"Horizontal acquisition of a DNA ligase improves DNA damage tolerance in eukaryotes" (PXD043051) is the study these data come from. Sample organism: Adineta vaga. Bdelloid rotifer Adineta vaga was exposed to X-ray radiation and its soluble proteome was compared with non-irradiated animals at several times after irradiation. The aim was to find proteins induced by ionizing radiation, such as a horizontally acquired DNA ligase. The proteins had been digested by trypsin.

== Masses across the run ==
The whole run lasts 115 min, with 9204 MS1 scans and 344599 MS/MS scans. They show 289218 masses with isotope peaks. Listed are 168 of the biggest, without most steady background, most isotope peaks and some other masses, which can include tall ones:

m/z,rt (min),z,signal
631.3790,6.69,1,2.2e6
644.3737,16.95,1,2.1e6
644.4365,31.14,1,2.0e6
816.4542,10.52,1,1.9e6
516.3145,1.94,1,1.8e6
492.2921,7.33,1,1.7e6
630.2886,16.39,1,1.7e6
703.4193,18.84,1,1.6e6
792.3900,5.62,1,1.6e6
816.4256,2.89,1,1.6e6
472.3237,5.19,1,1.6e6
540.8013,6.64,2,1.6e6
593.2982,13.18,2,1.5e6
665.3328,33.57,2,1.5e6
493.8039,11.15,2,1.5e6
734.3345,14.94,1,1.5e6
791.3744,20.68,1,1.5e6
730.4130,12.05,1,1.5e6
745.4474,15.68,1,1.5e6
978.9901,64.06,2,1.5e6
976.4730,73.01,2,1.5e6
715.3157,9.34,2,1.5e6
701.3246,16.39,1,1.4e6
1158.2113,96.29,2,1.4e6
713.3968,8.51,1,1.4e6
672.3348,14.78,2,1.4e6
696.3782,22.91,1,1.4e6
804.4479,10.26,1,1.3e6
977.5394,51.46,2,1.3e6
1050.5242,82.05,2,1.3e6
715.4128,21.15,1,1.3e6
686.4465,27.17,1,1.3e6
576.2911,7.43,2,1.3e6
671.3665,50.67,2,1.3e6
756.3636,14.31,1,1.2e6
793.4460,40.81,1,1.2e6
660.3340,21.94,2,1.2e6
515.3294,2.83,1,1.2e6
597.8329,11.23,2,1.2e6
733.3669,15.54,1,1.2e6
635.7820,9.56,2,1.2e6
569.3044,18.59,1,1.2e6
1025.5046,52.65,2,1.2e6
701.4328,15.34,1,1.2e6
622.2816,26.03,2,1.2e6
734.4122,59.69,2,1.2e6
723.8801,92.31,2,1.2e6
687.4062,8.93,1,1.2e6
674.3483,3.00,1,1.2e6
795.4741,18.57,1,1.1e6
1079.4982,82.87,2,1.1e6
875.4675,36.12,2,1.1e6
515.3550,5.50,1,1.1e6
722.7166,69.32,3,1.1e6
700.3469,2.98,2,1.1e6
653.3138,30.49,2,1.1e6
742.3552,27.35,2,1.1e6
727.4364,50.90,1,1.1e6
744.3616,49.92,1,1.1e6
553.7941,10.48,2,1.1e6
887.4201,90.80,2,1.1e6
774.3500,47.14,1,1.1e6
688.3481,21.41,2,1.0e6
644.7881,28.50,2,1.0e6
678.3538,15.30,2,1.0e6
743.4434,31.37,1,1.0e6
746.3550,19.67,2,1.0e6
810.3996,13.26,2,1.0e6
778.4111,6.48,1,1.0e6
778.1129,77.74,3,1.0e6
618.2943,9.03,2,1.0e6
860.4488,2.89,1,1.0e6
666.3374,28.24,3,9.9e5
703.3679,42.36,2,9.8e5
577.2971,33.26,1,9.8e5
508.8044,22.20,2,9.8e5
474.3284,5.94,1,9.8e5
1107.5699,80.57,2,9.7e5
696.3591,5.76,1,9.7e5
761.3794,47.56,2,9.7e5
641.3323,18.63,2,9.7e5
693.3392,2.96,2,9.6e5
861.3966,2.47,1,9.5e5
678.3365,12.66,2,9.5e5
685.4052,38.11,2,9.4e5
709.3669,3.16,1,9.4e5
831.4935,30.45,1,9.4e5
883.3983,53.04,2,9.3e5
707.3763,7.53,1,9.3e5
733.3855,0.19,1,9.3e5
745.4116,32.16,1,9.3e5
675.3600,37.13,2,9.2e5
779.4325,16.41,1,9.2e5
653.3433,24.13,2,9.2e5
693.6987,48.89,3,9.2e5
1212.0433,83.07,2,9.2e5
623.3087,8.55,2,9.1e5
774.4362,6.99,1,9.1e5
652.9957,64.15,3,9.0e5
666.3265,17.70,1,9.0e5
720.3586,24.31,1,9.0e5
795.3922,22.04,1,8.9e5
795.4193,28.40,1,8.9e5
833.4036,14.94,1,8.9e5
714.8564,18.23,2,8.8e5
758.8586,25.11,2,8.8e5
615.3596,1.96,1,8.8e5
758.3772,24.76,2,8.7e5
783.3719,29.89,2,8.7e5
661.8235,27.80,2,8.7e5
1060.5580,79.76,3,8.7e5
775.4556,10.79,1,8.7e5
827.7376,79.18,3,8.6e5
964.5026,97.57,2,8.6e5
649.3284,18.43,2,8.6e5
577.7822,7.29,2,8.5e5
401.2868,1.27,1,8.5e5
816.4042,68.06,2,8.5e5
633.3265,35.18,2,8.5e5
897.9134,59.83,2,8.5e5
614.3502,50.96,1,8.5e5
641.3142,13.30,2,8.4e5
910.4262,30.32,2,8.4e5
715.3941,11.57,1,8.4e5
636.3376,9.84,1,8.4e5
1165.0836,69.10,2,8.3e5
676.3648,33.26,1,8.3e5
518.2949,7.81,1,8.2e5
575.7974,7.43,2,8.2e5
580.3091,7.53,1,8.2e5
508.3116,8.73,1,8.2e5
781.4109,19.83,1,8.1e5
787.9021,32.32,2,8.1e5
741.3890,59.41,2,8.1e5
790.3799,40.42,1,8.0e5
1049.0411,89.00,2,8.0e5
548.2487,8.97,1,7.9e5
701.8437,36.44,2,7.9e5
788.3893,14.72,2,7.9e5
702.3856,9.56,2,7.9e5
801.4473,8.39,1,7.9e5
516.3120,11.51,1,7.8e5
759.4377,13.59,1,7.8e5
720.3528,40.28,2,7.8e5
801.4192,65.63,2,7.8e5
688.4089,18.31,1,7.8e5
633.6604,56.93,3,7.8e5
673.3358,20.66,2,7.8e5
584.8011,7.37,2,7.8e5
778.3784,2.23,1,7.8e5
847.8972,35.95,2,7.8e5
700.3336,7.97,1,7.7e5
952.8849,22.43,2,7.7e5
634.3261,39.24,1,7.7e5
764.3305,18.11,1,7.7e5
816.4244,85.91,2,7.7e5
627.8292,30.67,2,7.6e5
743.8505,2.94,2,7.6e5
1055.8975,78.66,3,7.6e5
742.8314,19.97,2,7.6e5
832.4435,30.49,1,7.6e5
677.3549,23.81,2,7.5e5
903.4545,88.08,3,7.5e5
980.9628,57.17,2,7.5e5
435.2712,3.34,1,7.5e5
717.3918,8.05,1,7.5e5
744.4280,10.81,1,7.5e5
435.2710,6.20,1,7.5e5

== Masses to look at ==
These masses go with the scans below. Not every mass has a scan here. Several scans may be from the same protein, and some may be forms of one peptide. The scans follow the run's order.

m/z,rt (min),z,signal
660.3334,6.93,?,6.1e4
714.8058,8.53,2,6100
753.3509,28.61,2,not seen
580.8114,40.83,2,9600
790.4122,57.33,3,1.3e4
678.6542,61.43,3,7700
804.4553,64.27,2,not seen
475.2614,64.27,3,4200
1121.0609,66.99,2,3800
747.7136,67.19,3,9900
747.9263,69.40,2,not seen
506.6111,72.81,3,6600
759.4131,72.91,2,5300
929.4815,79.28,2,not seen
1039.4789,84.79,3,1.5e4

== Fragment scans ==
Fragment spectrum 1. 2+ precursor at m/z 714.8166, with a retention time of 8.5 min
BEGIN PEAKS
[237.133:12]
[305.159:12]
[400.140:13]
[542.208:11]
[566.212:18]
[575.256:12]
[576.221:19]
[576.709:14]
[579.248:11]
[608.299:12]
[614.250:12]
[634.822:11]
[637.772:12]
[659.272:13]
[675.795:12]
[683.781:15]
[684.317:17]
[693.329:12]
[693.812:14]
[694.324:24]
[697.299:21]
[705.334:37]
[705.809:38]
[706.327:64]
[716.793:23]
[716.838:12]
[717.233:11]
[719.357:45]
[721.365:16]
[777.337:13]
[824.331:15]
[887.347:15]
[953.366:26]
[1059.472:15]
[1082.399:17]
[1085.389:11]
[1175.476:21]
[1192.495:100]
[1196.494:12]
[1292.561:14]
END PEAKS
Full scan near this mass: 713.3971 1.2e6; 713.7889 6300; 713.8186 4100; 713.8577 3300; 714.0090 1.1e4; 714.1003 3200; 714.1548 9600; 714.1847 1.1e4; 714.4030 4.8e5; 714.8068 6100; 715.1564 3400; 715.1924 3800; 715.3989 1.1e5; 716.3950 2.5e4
Peak identities: 237.133 [b(2)], 576.221 [b(10)-H2O^2], 576.709 [b(10)-NH3^2], 637.772 [y(11)-NH3^2], 705.809 [parent-H2O^2], 719.357 [y(6)], 824.331 [b(7)], 953.366 [b(8)], 1059.472 [y(9)-H2O], 1082.399 [b(9)], 1175.476 [y(10)-NH3], 1192.495 [y(10)]
Hits:
1. HVDENDNEESLK (prob. 0.90)

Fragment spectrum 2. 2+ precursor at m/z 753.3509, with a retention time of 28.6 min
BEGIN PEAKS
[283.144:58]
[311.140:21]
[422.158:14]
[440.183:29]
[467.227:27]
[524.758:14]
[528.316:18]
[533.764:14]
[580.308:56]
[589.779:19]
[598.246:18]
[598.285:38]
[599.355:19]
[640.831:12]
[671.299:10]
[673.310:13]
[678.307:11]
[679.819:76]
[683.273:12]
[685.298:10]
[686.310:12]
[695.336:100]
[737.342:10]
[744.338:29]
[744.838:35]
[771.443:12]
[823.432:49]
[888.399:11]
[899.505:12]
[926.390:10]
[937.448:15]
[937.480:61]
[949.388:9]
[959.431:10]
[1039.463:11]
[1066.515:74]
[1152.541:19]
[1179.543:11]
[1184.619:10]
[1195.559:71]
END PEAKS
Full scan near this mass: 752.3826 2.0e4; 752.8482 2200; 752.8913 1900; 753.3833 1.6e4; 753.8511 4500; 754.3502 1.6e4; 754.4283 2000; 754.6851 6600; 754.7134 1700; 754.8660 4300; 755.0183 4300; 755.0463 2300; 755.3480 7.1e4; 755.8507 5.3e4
Peak identities: 283.144 [a(2)], 311.140 [b(2)], 422.158 [internal YEE], 440.183 [b(3)], 467.227 [y(3)], 524.758 [y(8)-H2O^2], 533.764 [y(8)^2], 580.308 [y(4)], 589.779 [y(9)-NH3^2], 598.285 [y(9)^2], 671.299 [y(10)-NH3^2], 678.307 [y(5)-NH3], 679.819 [y(10)^2], 683.273 [b(5)], 695.336 [y(5)], 744.338 [parent-H2O^2], 744.838 [parent-NH3^2], 823.432 [y(6)], 926.390 [b(7)], 937.480 [y(7)], 1039.463 [b(8)], 1066.515 [y(8)], 1195.559 [y(9)]
Hits:
1. FYEENKDLYER (prob. 0.99)

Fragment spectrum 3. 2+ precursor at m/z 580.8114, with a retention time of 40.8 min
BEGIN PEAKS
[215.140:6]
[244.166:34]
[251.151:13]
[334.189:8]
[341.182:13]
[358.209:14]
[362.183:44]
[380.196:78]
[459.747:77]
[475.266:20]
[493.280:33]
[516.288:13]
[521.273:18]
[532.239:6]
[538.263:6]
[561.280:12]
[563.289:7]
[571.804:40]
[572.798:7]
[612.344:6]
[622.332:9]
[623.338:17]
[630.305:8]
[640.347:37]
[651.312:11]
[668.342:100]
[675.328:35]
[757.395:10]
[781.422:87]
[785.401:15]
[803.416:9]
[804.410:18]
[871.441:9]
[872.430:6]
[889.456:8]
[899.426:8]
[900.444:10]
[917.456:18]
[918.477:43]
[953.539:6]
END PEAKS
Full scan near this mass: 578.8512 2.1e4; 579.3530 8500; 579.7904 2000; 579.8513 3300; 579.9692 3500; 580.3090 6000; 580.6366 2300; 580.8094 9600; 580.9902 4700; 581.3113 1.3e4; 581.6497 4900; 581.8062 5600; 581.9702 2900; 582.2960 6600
Peak identities: 215.140 [a(2)], 244.166 [y(2)], 251.151 [internal LH], 341.182 [y(3)-NH3], 358.209 [y(3)], 362.183 [b(3)-H2O], 380.196 [b(3)], 459.747 [y(7)^2], 475.266 [b(4)-H2O], 493.280 [b(4)], 516.288 [y(8)^2], 521.273 [y(4)], 561.280 [internal HLFY], 571.804 [parent-H2O^2], 622.332 [b(5)-H2O], 640.347 [b(5)], 651.312 [y(5)-NH3], 668.342 [y(5)], 781.422 [y(6)], 785.401 [b(6)-H2O], 803.416 [b(6)], 889.456 [a(7)], 917.456 [b(7)], 918.477 [y(7)]
Hits:
1. ELHLFYNPK (prob. 0.65)
2. EIHLFYNPK (prob. 0.30)
These differ only by I and L, which have the same mass.

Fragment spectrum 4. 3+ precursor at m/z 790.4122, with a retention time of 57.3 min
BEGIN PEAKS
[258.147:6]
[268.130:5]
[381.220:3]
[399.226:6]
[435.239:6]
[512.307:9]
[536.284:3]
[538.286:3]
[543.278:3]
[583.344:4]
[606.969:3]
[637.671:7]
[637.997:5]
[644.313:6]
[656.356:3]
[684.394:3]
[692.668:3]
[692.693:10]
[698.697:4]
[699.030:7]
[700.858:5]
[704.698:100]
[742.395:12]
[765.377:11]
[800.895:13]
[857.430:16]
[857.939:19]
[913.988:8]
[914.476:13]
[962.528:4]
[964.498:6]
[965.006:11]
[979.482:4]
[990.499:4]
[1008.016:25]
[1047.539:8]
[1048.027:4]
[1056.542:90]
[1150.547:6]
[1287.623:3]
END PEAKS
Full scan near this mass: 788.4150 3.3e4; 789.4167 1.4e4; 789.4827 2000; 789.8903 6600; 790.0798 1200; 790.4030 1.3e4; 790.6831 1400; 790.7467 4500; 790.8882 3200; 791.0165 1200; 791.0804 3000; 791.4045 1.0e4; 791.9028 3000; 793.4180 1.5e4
Peak identities: 258.147 [b(3)], 399.226 [internal LPST], 435.239 [y(3)], 512.307 [internal PSTLL], 536.284 [y(4)], 543.278 [b(6)], 583.344 [internal PSTLLA], 644.313 [y(11)^2], 656.356 [b(7)], 700.858 [y(12)^2], 704.698 [y(19)^3], 742.395 [y(20)^3], 765.377 [y(13)^2], 800.895 [y(14)^2], 857.430 [y(15)^2], 857.939 [y(15)^2 M+1], 913.988 [y(16)^2], 964.498 [y(17)^2], 965.006 [y(17)^2 M+1], 979.482 [y(8)], 1008.016 [y(18)^2], 1047.539 [y(19)-H2O^2], 1048.027 [b(20)^2], 1056.542 [y(19)^2], 1150.547 [y(10)], 1287.623 [y(11)]
Hits:
1. SGLPSTLLAELHGNSNLETC[Carbamidomethyl]KK (prob. 0.99)

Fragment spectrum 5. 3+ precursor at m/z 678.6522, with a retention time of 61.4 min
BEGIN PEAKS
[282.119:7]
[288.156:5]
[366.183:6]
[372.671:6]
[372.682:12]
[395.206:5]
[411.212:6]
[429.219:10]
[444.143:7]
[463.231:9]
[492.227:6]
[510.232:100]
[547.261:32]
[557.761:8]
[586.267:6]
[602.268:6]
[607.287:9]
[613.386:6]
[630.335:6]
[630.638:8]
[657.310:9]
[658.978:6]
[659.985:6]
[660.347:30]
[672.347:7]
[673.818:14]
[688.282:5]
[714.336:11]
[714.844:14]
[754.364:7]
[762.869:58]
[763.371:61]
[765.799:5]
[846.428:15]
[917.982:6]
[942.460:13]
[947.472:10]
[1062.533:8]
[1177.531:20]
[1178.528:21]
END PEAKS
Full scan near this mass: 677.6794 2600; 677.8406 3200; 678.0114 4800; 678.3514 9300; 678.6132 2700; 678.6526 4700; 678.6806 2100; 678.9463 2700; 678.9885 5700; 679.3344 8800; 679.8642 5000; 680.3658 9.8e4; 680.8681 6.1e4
Peak identities: 282.119 [b(3)], 372.671 [b(7)^2], 395.206 [b(4)], 429.219 [b(8)^2], 463.231 [internal HIDP], 492.227 [b(5)-H2O], 510.232 [b(5)], 547.261 [y(4)], 607.287 [b(6)], 630.638 [y(15)^3], 660.347 [y(5)], 714.336 [y(11)^2], 714.844 [y(11)^2 M+1], 754.364 [y(12)-NH3^2], 762.869 [y(12)^2], 763.371 [y(12)^2 M+1], 846.428 [y(6)], 947.472 [y(7)], 1177.531 [y(9)], 1178.528 [y(9) M+1]
Hits:
1. GSHIDPHIDDTWIWGER (prob. 0.99)

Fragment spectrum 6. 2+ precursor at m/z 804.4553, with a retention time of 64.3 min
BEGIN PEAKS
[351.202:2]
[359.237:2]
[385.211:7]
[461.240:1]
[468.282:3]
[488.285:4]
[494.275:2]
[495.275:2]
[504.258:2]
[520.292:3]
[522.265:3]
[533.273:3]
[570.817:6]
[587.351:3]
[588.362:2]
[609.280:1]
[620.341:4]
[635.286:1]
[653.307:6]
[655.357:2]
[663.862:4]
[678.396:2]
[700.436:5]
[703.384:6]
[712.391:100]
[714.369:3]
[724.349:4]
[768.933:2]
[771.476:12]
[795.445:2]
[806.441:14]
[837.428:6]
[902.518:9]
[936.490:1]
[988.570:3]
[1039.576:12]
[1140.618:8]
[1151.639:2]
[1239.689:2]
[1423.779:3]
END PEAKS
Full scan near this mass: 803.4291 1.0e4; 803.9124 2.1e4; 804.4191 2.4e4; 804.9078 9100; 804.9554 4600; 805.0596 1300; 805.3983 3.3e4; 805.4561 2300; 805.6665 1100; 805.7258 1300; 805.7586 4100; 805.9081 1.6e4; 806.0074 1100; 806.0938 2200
Peak identities: 351.202 [b(4)-H2O], 359.237 [y(3)], 385.211 [internal PSVT], 468.282 [b(5)], 488.285 [y(4)], 520.292 [y(9)^2], 522.265 [internal PSVTH], 570.817 [y(10)^2], 587.351 [y(5)], 620.341 [y(11)^2], 653.307 [internal PSVTHM], 655.357 [y(12)-NH3^2], 663.862 [y(12)^2], 700.436 [y(6)], 703.384 [y(13)-H2O^2], 712.391 [y(13)^2], 768.933 [y(14)^2], 771.476 [y(7)], 795.445 [parent-H2O^2], 837.428 [b(8)], 902.518 [y(8)], 1039.576 [y(9)], 1140.618 [y(10)], 1239.689 [y(11)], 1423.779 [y(13)]
Hits:
1. AIPSVTHMALVELAR (prob. 0.99)

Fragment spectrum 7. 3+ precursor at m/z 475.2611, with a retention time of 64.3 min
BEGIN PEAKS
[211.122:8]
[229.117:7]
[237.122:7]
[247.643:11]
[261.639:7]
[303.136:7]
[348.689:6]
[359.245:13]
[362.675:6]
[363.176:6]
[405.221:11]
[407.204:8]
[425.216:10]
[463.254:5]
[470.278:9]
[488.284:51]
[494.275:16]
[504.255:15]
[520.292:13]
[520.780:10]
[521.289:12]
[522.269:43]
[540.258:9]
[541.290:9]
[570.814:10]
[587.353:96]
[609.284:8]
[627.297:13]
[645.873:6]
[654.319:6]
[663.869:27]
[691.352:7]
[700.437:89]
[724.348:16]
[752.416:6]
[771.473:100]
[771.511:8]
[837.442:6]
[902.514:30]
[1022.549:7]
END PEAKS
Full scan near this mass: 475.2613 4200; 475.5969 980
Against scan 6, the neutral mass is about 184.13 Da lighter. Shared peaks include that scan's y(4), y(5), y(6), y(7), y(8), y(9)^2, y(10)^2 and y(12)^2.
Peak identities: 229.117 [internal VE], 261.639 [b(5)^2], 359.245 [y(3)], 362.675 [b(7)^2], 425.216 [internal SVTH], 470.278 [y(4)-H2O], 488.284 [y(4)], 494.275 [a(5)], 504.255 [b(5)-H2O], 520.292 [y(9)^2], 522.269 [b(5)], 570.814 [y(10)^2], 587.353 [y(5)], 663.869 [y(12)^2], 700.437 [y(6)], 724.348 [b(7)], 771.473 [y(7)], 837.442 [b(8)], 902.514 [y(8)], 1022.549 [y(9)-NH3]
Hits:
1. PSVTHMALVELAR (prob. 0.99)

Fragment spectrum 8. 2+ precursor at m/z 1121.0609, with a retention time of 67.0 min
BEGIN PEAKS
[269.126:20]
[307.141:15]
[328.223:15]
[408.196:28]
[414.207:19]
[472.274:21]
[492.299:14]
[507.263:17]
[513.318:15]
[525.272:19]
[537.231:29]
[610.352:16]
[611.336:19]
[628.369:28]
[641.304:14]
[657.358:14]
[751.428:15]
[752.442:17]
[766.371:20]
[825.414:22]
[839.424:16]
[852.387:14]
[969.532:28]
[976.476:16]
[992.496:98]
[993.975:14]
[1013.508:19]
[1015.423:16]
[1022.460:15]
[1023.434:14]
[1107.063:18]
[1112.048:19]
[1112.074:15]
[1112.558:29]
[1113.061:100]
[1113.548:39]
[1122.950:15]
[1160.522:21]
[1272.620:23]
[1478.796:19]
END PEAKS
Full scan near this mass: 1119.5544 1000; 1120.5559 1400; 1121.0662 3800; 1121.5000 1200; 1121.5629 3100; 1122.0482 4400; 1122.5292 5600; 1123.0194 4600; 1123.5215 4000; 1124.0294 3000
Peak identities: 307.141 [y(2)], 328.223 [internal TLL], 408.196 [y(3)], 525.272 [b(6)-H2O], 537.231 [y(4)], 751.428 [b(8)-H2O], 969.532 [b(10)], 992.496 [y(18)^2], 1022.460 [y(9)], 1112.048 [parent-H2O^2], 1112.558 [parent-NH3^2], 1272.620 [y(11)]
Hits:
1. SGLPSTLLAELHGNSNLETC[Carbamidomethyl]K (prob. 0.90)

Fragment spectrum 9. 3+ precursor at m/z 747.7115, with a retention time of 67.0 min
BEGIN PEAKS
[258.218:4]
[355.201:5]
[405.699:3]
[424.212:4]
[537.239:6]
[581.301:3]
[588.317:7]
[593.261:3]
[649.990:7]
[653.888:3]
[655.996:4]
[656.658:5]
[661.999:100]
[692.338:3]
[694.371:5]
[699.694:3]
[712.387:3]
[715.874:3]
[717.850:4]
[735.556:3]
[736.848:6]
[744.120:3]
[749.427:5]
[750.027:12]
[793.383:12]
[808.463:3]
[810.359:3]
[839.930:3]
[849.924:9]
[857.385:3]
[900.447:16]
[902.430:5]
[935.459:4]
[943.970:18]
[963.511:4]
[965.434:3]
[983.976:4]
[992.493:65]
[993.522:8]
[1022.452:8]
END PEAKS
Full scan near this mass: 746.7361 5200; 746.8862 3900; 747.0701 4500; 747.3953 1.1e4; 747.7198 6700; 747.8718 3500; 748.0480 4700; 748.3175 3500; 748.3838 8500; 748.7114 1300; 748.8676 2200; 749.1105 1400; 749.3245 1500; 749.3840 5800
The same neutral mass as scan 8, at another charge and at about the same time. Shared peaks include scan 8's y(4), y(9) and y(18)^2.
Peak identities: 355.201 [b(4)], 424.212 [b(5)-H2O], 537.239 [y(4)], 661.999 [y(18)^3], 699.694 [y(19)^3], 736.848 [y(13)^2], 793.383 [y(14)^2], 849.924 [y(15)^2], 900.447 [y(16)^2], 935.459 [y(17)-NH3^2], 943.970 [y(17)^2], 965.434 [y(8)], 983.976 [y(18)-NH3^2], 992.493 [y(18)^2], 1022.452 [y(9)]
Hits:
1. SGLPSTLLAELHGNSNLETC[Carbamidomethyl]K (prob. 0.90)

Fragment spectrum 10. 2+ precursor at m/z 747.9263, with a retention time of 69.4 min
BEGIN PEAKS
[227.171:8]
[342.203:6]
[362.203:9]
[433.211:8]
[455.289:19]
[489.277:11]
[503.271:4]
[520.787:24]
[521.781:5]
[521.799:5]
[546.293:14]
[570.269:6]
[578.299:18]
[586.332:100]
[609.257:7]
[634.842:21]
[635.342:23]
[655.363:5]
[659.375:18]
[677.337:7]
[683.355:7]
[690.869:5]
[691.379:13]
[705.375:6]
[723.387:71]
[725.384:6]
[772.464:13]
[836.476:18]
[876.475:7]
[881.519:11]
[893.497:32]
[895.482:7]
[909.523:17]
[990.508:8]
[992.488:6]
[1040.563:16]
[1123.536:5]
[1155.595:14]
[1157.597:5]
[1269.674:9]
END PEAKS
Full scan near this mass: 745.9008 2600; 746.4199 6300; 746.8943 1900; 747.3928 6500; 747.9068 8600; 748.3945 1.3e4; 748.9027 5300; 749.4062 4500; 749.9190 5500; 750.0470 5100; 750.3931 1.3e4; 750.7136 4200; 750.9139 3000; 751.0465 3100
Peak identities: 342.203 [internal LLD], 362.203 [y(7)^2], 433.211 [internal LDFG], 455.289 [b(4)], 489.277 [y(5)], 520.787 [y(10)^2], 578.299 [y(11)^2], 586.332 [y(6)], 634.842 [y(12)^2], 635.342 [y(12)^2 M+1], 659.375 [b(6)], 691.379 [y(13)^2], 705.375 [y(7)-H2O], 723.387 [y(7)], 772.464 [b(7)], 836.476 [y(8)], 876.475 [y(9)-NH3], 893.497 [y(9)], 909.523 [b(8)], 1040.563 [y(10)], 1155.595 [y(11)]
Hits:
1. ILLDFGIHPGLSGR (prob. 0.99)

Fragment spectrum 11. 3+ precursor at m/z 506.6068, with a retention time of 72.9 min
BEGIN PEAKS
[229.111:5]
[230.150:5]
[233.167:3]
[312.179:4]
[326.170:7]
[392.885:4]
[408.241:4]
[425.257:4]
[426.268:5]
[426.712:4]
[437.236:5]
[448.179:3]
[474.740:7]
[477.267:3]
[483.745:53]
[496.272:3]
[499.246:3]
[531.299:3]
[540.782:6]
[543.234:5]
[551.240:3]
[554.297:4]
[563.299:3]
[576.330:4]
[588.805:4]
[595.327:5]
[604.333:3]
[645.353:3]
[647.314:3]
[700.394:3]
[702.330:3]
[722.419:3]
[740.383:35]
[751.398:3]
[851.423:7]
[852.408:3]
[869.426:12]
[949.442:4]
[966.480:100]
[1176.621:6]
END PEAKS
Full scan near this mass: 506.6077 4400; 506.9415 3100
Peak identities: 312.179 [y(2)], 326.170 [internal DIP], 408.241 [y(3)-NH3], 425.257 [y(3)], 437.236 [internal PIPE], 474.740 [y(7)-H2O^2], 483.745 [y(7)^2], 554.297 [y(4)], 588.805 [y(9)^2], 645.353 [y(10)^2], 740.383 [y(5)], 851.423 [y(6)-H2O], 852.408 [y(6)-NH3], 869.426 [y(6)], 949.442 [y(7)-NH3], 966.480 [y(7)], 1176.621 [y(9)]
Hits:
1. LDIPIPEWELHR (prob. 0.99)

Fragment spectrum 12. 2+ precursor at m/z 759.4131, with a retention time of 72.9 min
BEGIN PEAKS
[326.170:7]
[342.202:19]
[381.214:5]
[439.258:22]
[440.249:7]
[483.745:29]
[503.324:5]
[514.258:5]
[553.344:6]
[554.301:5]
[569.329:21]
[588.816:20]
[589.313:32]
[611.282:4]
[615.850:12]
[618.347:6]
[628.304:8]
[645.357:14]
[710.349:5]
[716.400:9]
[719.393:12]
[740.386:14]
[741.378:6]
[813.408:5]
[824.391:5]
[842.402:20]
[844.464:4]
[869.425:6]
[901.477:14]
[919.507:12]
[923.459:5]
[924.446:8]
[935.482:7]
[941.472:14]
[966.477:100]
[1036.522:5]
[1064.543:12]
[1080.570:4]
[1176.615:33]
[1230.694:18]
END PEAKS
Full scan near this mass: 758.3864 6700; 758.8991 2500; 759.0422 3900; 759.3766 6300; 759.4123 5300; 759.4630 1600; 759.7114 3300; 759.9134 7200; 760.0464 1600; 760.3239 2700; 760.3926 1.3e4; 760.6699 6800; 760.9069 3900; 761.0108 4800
The same neutral mass as scan 11, at another charge and at about the same time. Recurring here: scan 11's y(4), y(5), y(6), y(7), y(7)^2, y(9), y(9)^2 and y(10)^2.
Peak identities: 326.170 [internal DIP], 342.202 [b(3)], 439.258 [b(4)], 483.745 [y(7)^2], 554.301 [y(4)], 588.816 [y(9)^2], 645.357 [y(10)^2], 740.386 [y(5)], 869.425 [y(6)], 966.477 [y(7)], 1176.615 [y(9)]
Hits:
1. LDIPIPEWELHR (prob. 0.99)
Probable co-eluting peptide: EVLLYGQFPPIDK, charge 2, m/z 759.91; its peaks: 569.329 [y(5)], 618.347 [b(5)], 716.400 [y(6)], 901.477 [y(8)], 1064.543 [y(9)]

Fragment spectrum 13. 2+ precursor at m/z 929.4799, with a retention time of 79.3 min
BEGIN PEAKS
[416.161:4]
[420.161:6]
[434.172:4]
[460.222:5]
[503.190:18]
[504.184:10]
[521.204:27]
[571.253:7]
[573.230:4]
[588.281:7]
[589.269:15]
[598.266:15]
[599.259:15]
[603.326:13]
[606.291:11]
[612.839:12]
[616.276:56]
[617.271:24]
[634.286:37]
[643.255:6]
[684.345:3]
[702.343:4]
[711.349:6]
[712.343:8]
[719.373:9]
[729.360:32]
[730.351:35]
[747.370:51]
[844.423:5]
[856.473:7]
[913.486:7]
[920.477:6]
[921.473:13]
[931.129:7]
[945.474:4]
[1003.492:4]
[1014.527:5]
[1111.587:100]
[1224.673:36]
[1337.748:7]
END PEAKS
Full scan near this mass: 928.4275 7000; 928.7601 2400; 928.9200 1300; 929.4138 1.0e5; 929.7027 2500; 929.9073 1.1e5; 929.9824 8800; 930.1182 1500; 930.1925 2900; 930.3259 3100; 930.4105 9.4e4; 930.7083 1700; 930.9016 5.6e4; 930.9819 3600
Peak identities: 420.161 [b(4)], 434.172 [internal SMNT], 460.222 [internal MNTI], 503.190 [b(5)-H2O], 504.184 [b(5)-NH3], 521.204 [b(5)], 603.326 [y(4)], 606.291 [a(6)], 612.839 [y(11)^2], 616.276 [b(6)-H2O], 634.286 [b(6)], 719.373 [a(7)], 729.360 [b(7)-H2O], 730.351 [b(7)-NH3], 747.370 [b(7)], 844.423 [b(8)], 856.473 [y(7)], 913.486 [y(8)], 920.477 [parent-H2O^2], 945.474 [b(9)], 1014.527 [y(9)], 1111.587 [y(10)], 1224.673 [y(11)], 1337.748 [y(12)]
Hits:
1. SSMNTILPTGPGVWELR (prob. 0.99)

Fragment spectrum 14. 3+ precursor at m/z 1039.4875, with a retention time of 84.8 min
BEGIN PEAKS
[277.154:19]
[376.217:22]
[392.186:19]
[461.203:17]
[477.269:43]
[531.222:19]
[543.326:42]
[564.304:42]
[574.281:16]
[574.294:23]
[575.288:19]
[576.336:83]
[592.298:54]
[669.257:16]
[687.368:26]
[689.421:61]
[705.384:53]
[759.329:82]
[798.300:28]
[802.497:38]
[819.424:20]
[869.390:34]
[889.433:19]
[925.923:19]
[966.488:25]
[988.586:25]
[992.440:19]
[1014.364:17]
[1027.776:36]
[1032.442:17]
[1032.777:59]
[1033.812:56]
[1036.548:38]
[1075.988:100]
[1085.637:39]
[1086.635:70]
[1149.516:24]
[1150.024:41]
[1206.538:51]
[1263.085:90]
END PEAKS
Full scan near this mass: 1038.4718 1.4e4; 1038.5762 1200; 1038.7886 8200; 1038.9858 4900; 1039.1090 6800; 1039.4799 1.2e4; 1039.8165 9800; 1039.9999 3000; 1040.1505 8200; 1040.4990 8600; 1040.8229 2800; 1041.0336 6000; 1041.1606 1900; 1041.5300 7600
Peak identities: -
Hits: none found

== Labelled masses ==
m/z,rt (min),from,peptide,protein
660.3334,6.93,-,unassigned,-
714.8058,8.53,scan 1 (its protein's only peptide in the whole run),HVDENDNEESLK,AIG1-type G domain-containing protein (A0A815DAV9) (rests on one peptide)
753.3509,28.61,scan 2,FYEENKDLYER,Uncharacterized protein (A0A815UZ03)
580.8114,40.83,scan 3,ELHLFYNPK (I or L uncertain),Regulatory protein SIR2 homolog 7 (A0A813RI27)
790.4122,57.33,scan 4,SGLPSTLLAELHGNSNLETC[Carbamidomethyl]KK,Regulatory protein SIR2 homolog 7 (A0A813RI27)
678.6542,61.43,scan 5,GSHIDPHIDDTWIWGER,Uncharacterized protein (A0A815UZ03)
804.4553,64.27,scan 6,AIPSVTHMALVELAR,Regulatory protein SIR2 homolog 7 (A0A813RI27)
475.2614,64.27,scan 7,PSVTHMALVELAR,Regulatory protein SIR2 homolog 7 (A0A813RI27)
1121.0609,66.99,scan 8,SGLPSTLLAELHGNSNLETC[Carbamidomethyl]K,Regulatory protein SIR2 homolog 7 (A0A813RI27)
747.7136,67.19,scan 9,SGLPSTLLAELHGNSNLETC[Carbamidomethyl]K,Regulatory protein SIR2 homolog 7 (A0A813RI27)
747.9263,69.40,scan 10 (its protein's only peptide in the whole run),ILLDFGIHPGLSGR,Cleavage and polyadenylation specificity factor subunit 3 (A0A815BRG3) (rests on one peptide)
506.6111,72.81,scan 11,LDIPIPEWELHR,Regulatory protein SIR2 homolog 7 (A0A813RI27)
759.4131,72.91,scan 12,LDIPIPEWELHR,Regulatory protein SIR2 homolog 7 (A0A813RI27)
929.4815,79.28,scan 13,SSMNTILPTGPGVWELR,a variant or close relative of Regulatory protein SIR2 homolog 7 (A0A813RI27)
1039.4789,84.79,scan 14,unassigned,-

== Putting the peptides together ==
- Scans 2 and 5: 2 peptides of Uncharacterized protein (EDS130_LOCUS12563, A0A815UZ03, Adineta ricciae). These scans cover residues 163-179 and 252-262 of its 540 residues.
- Scans 3, 4, 6, 7, 8, 9, 11, 12 and 13: 7 peptides of Regulatory protein SIR2 homolog 7 (EDS130_LOCUS22880, A0A813RI27, Adineta ricciae) or of its close relatives.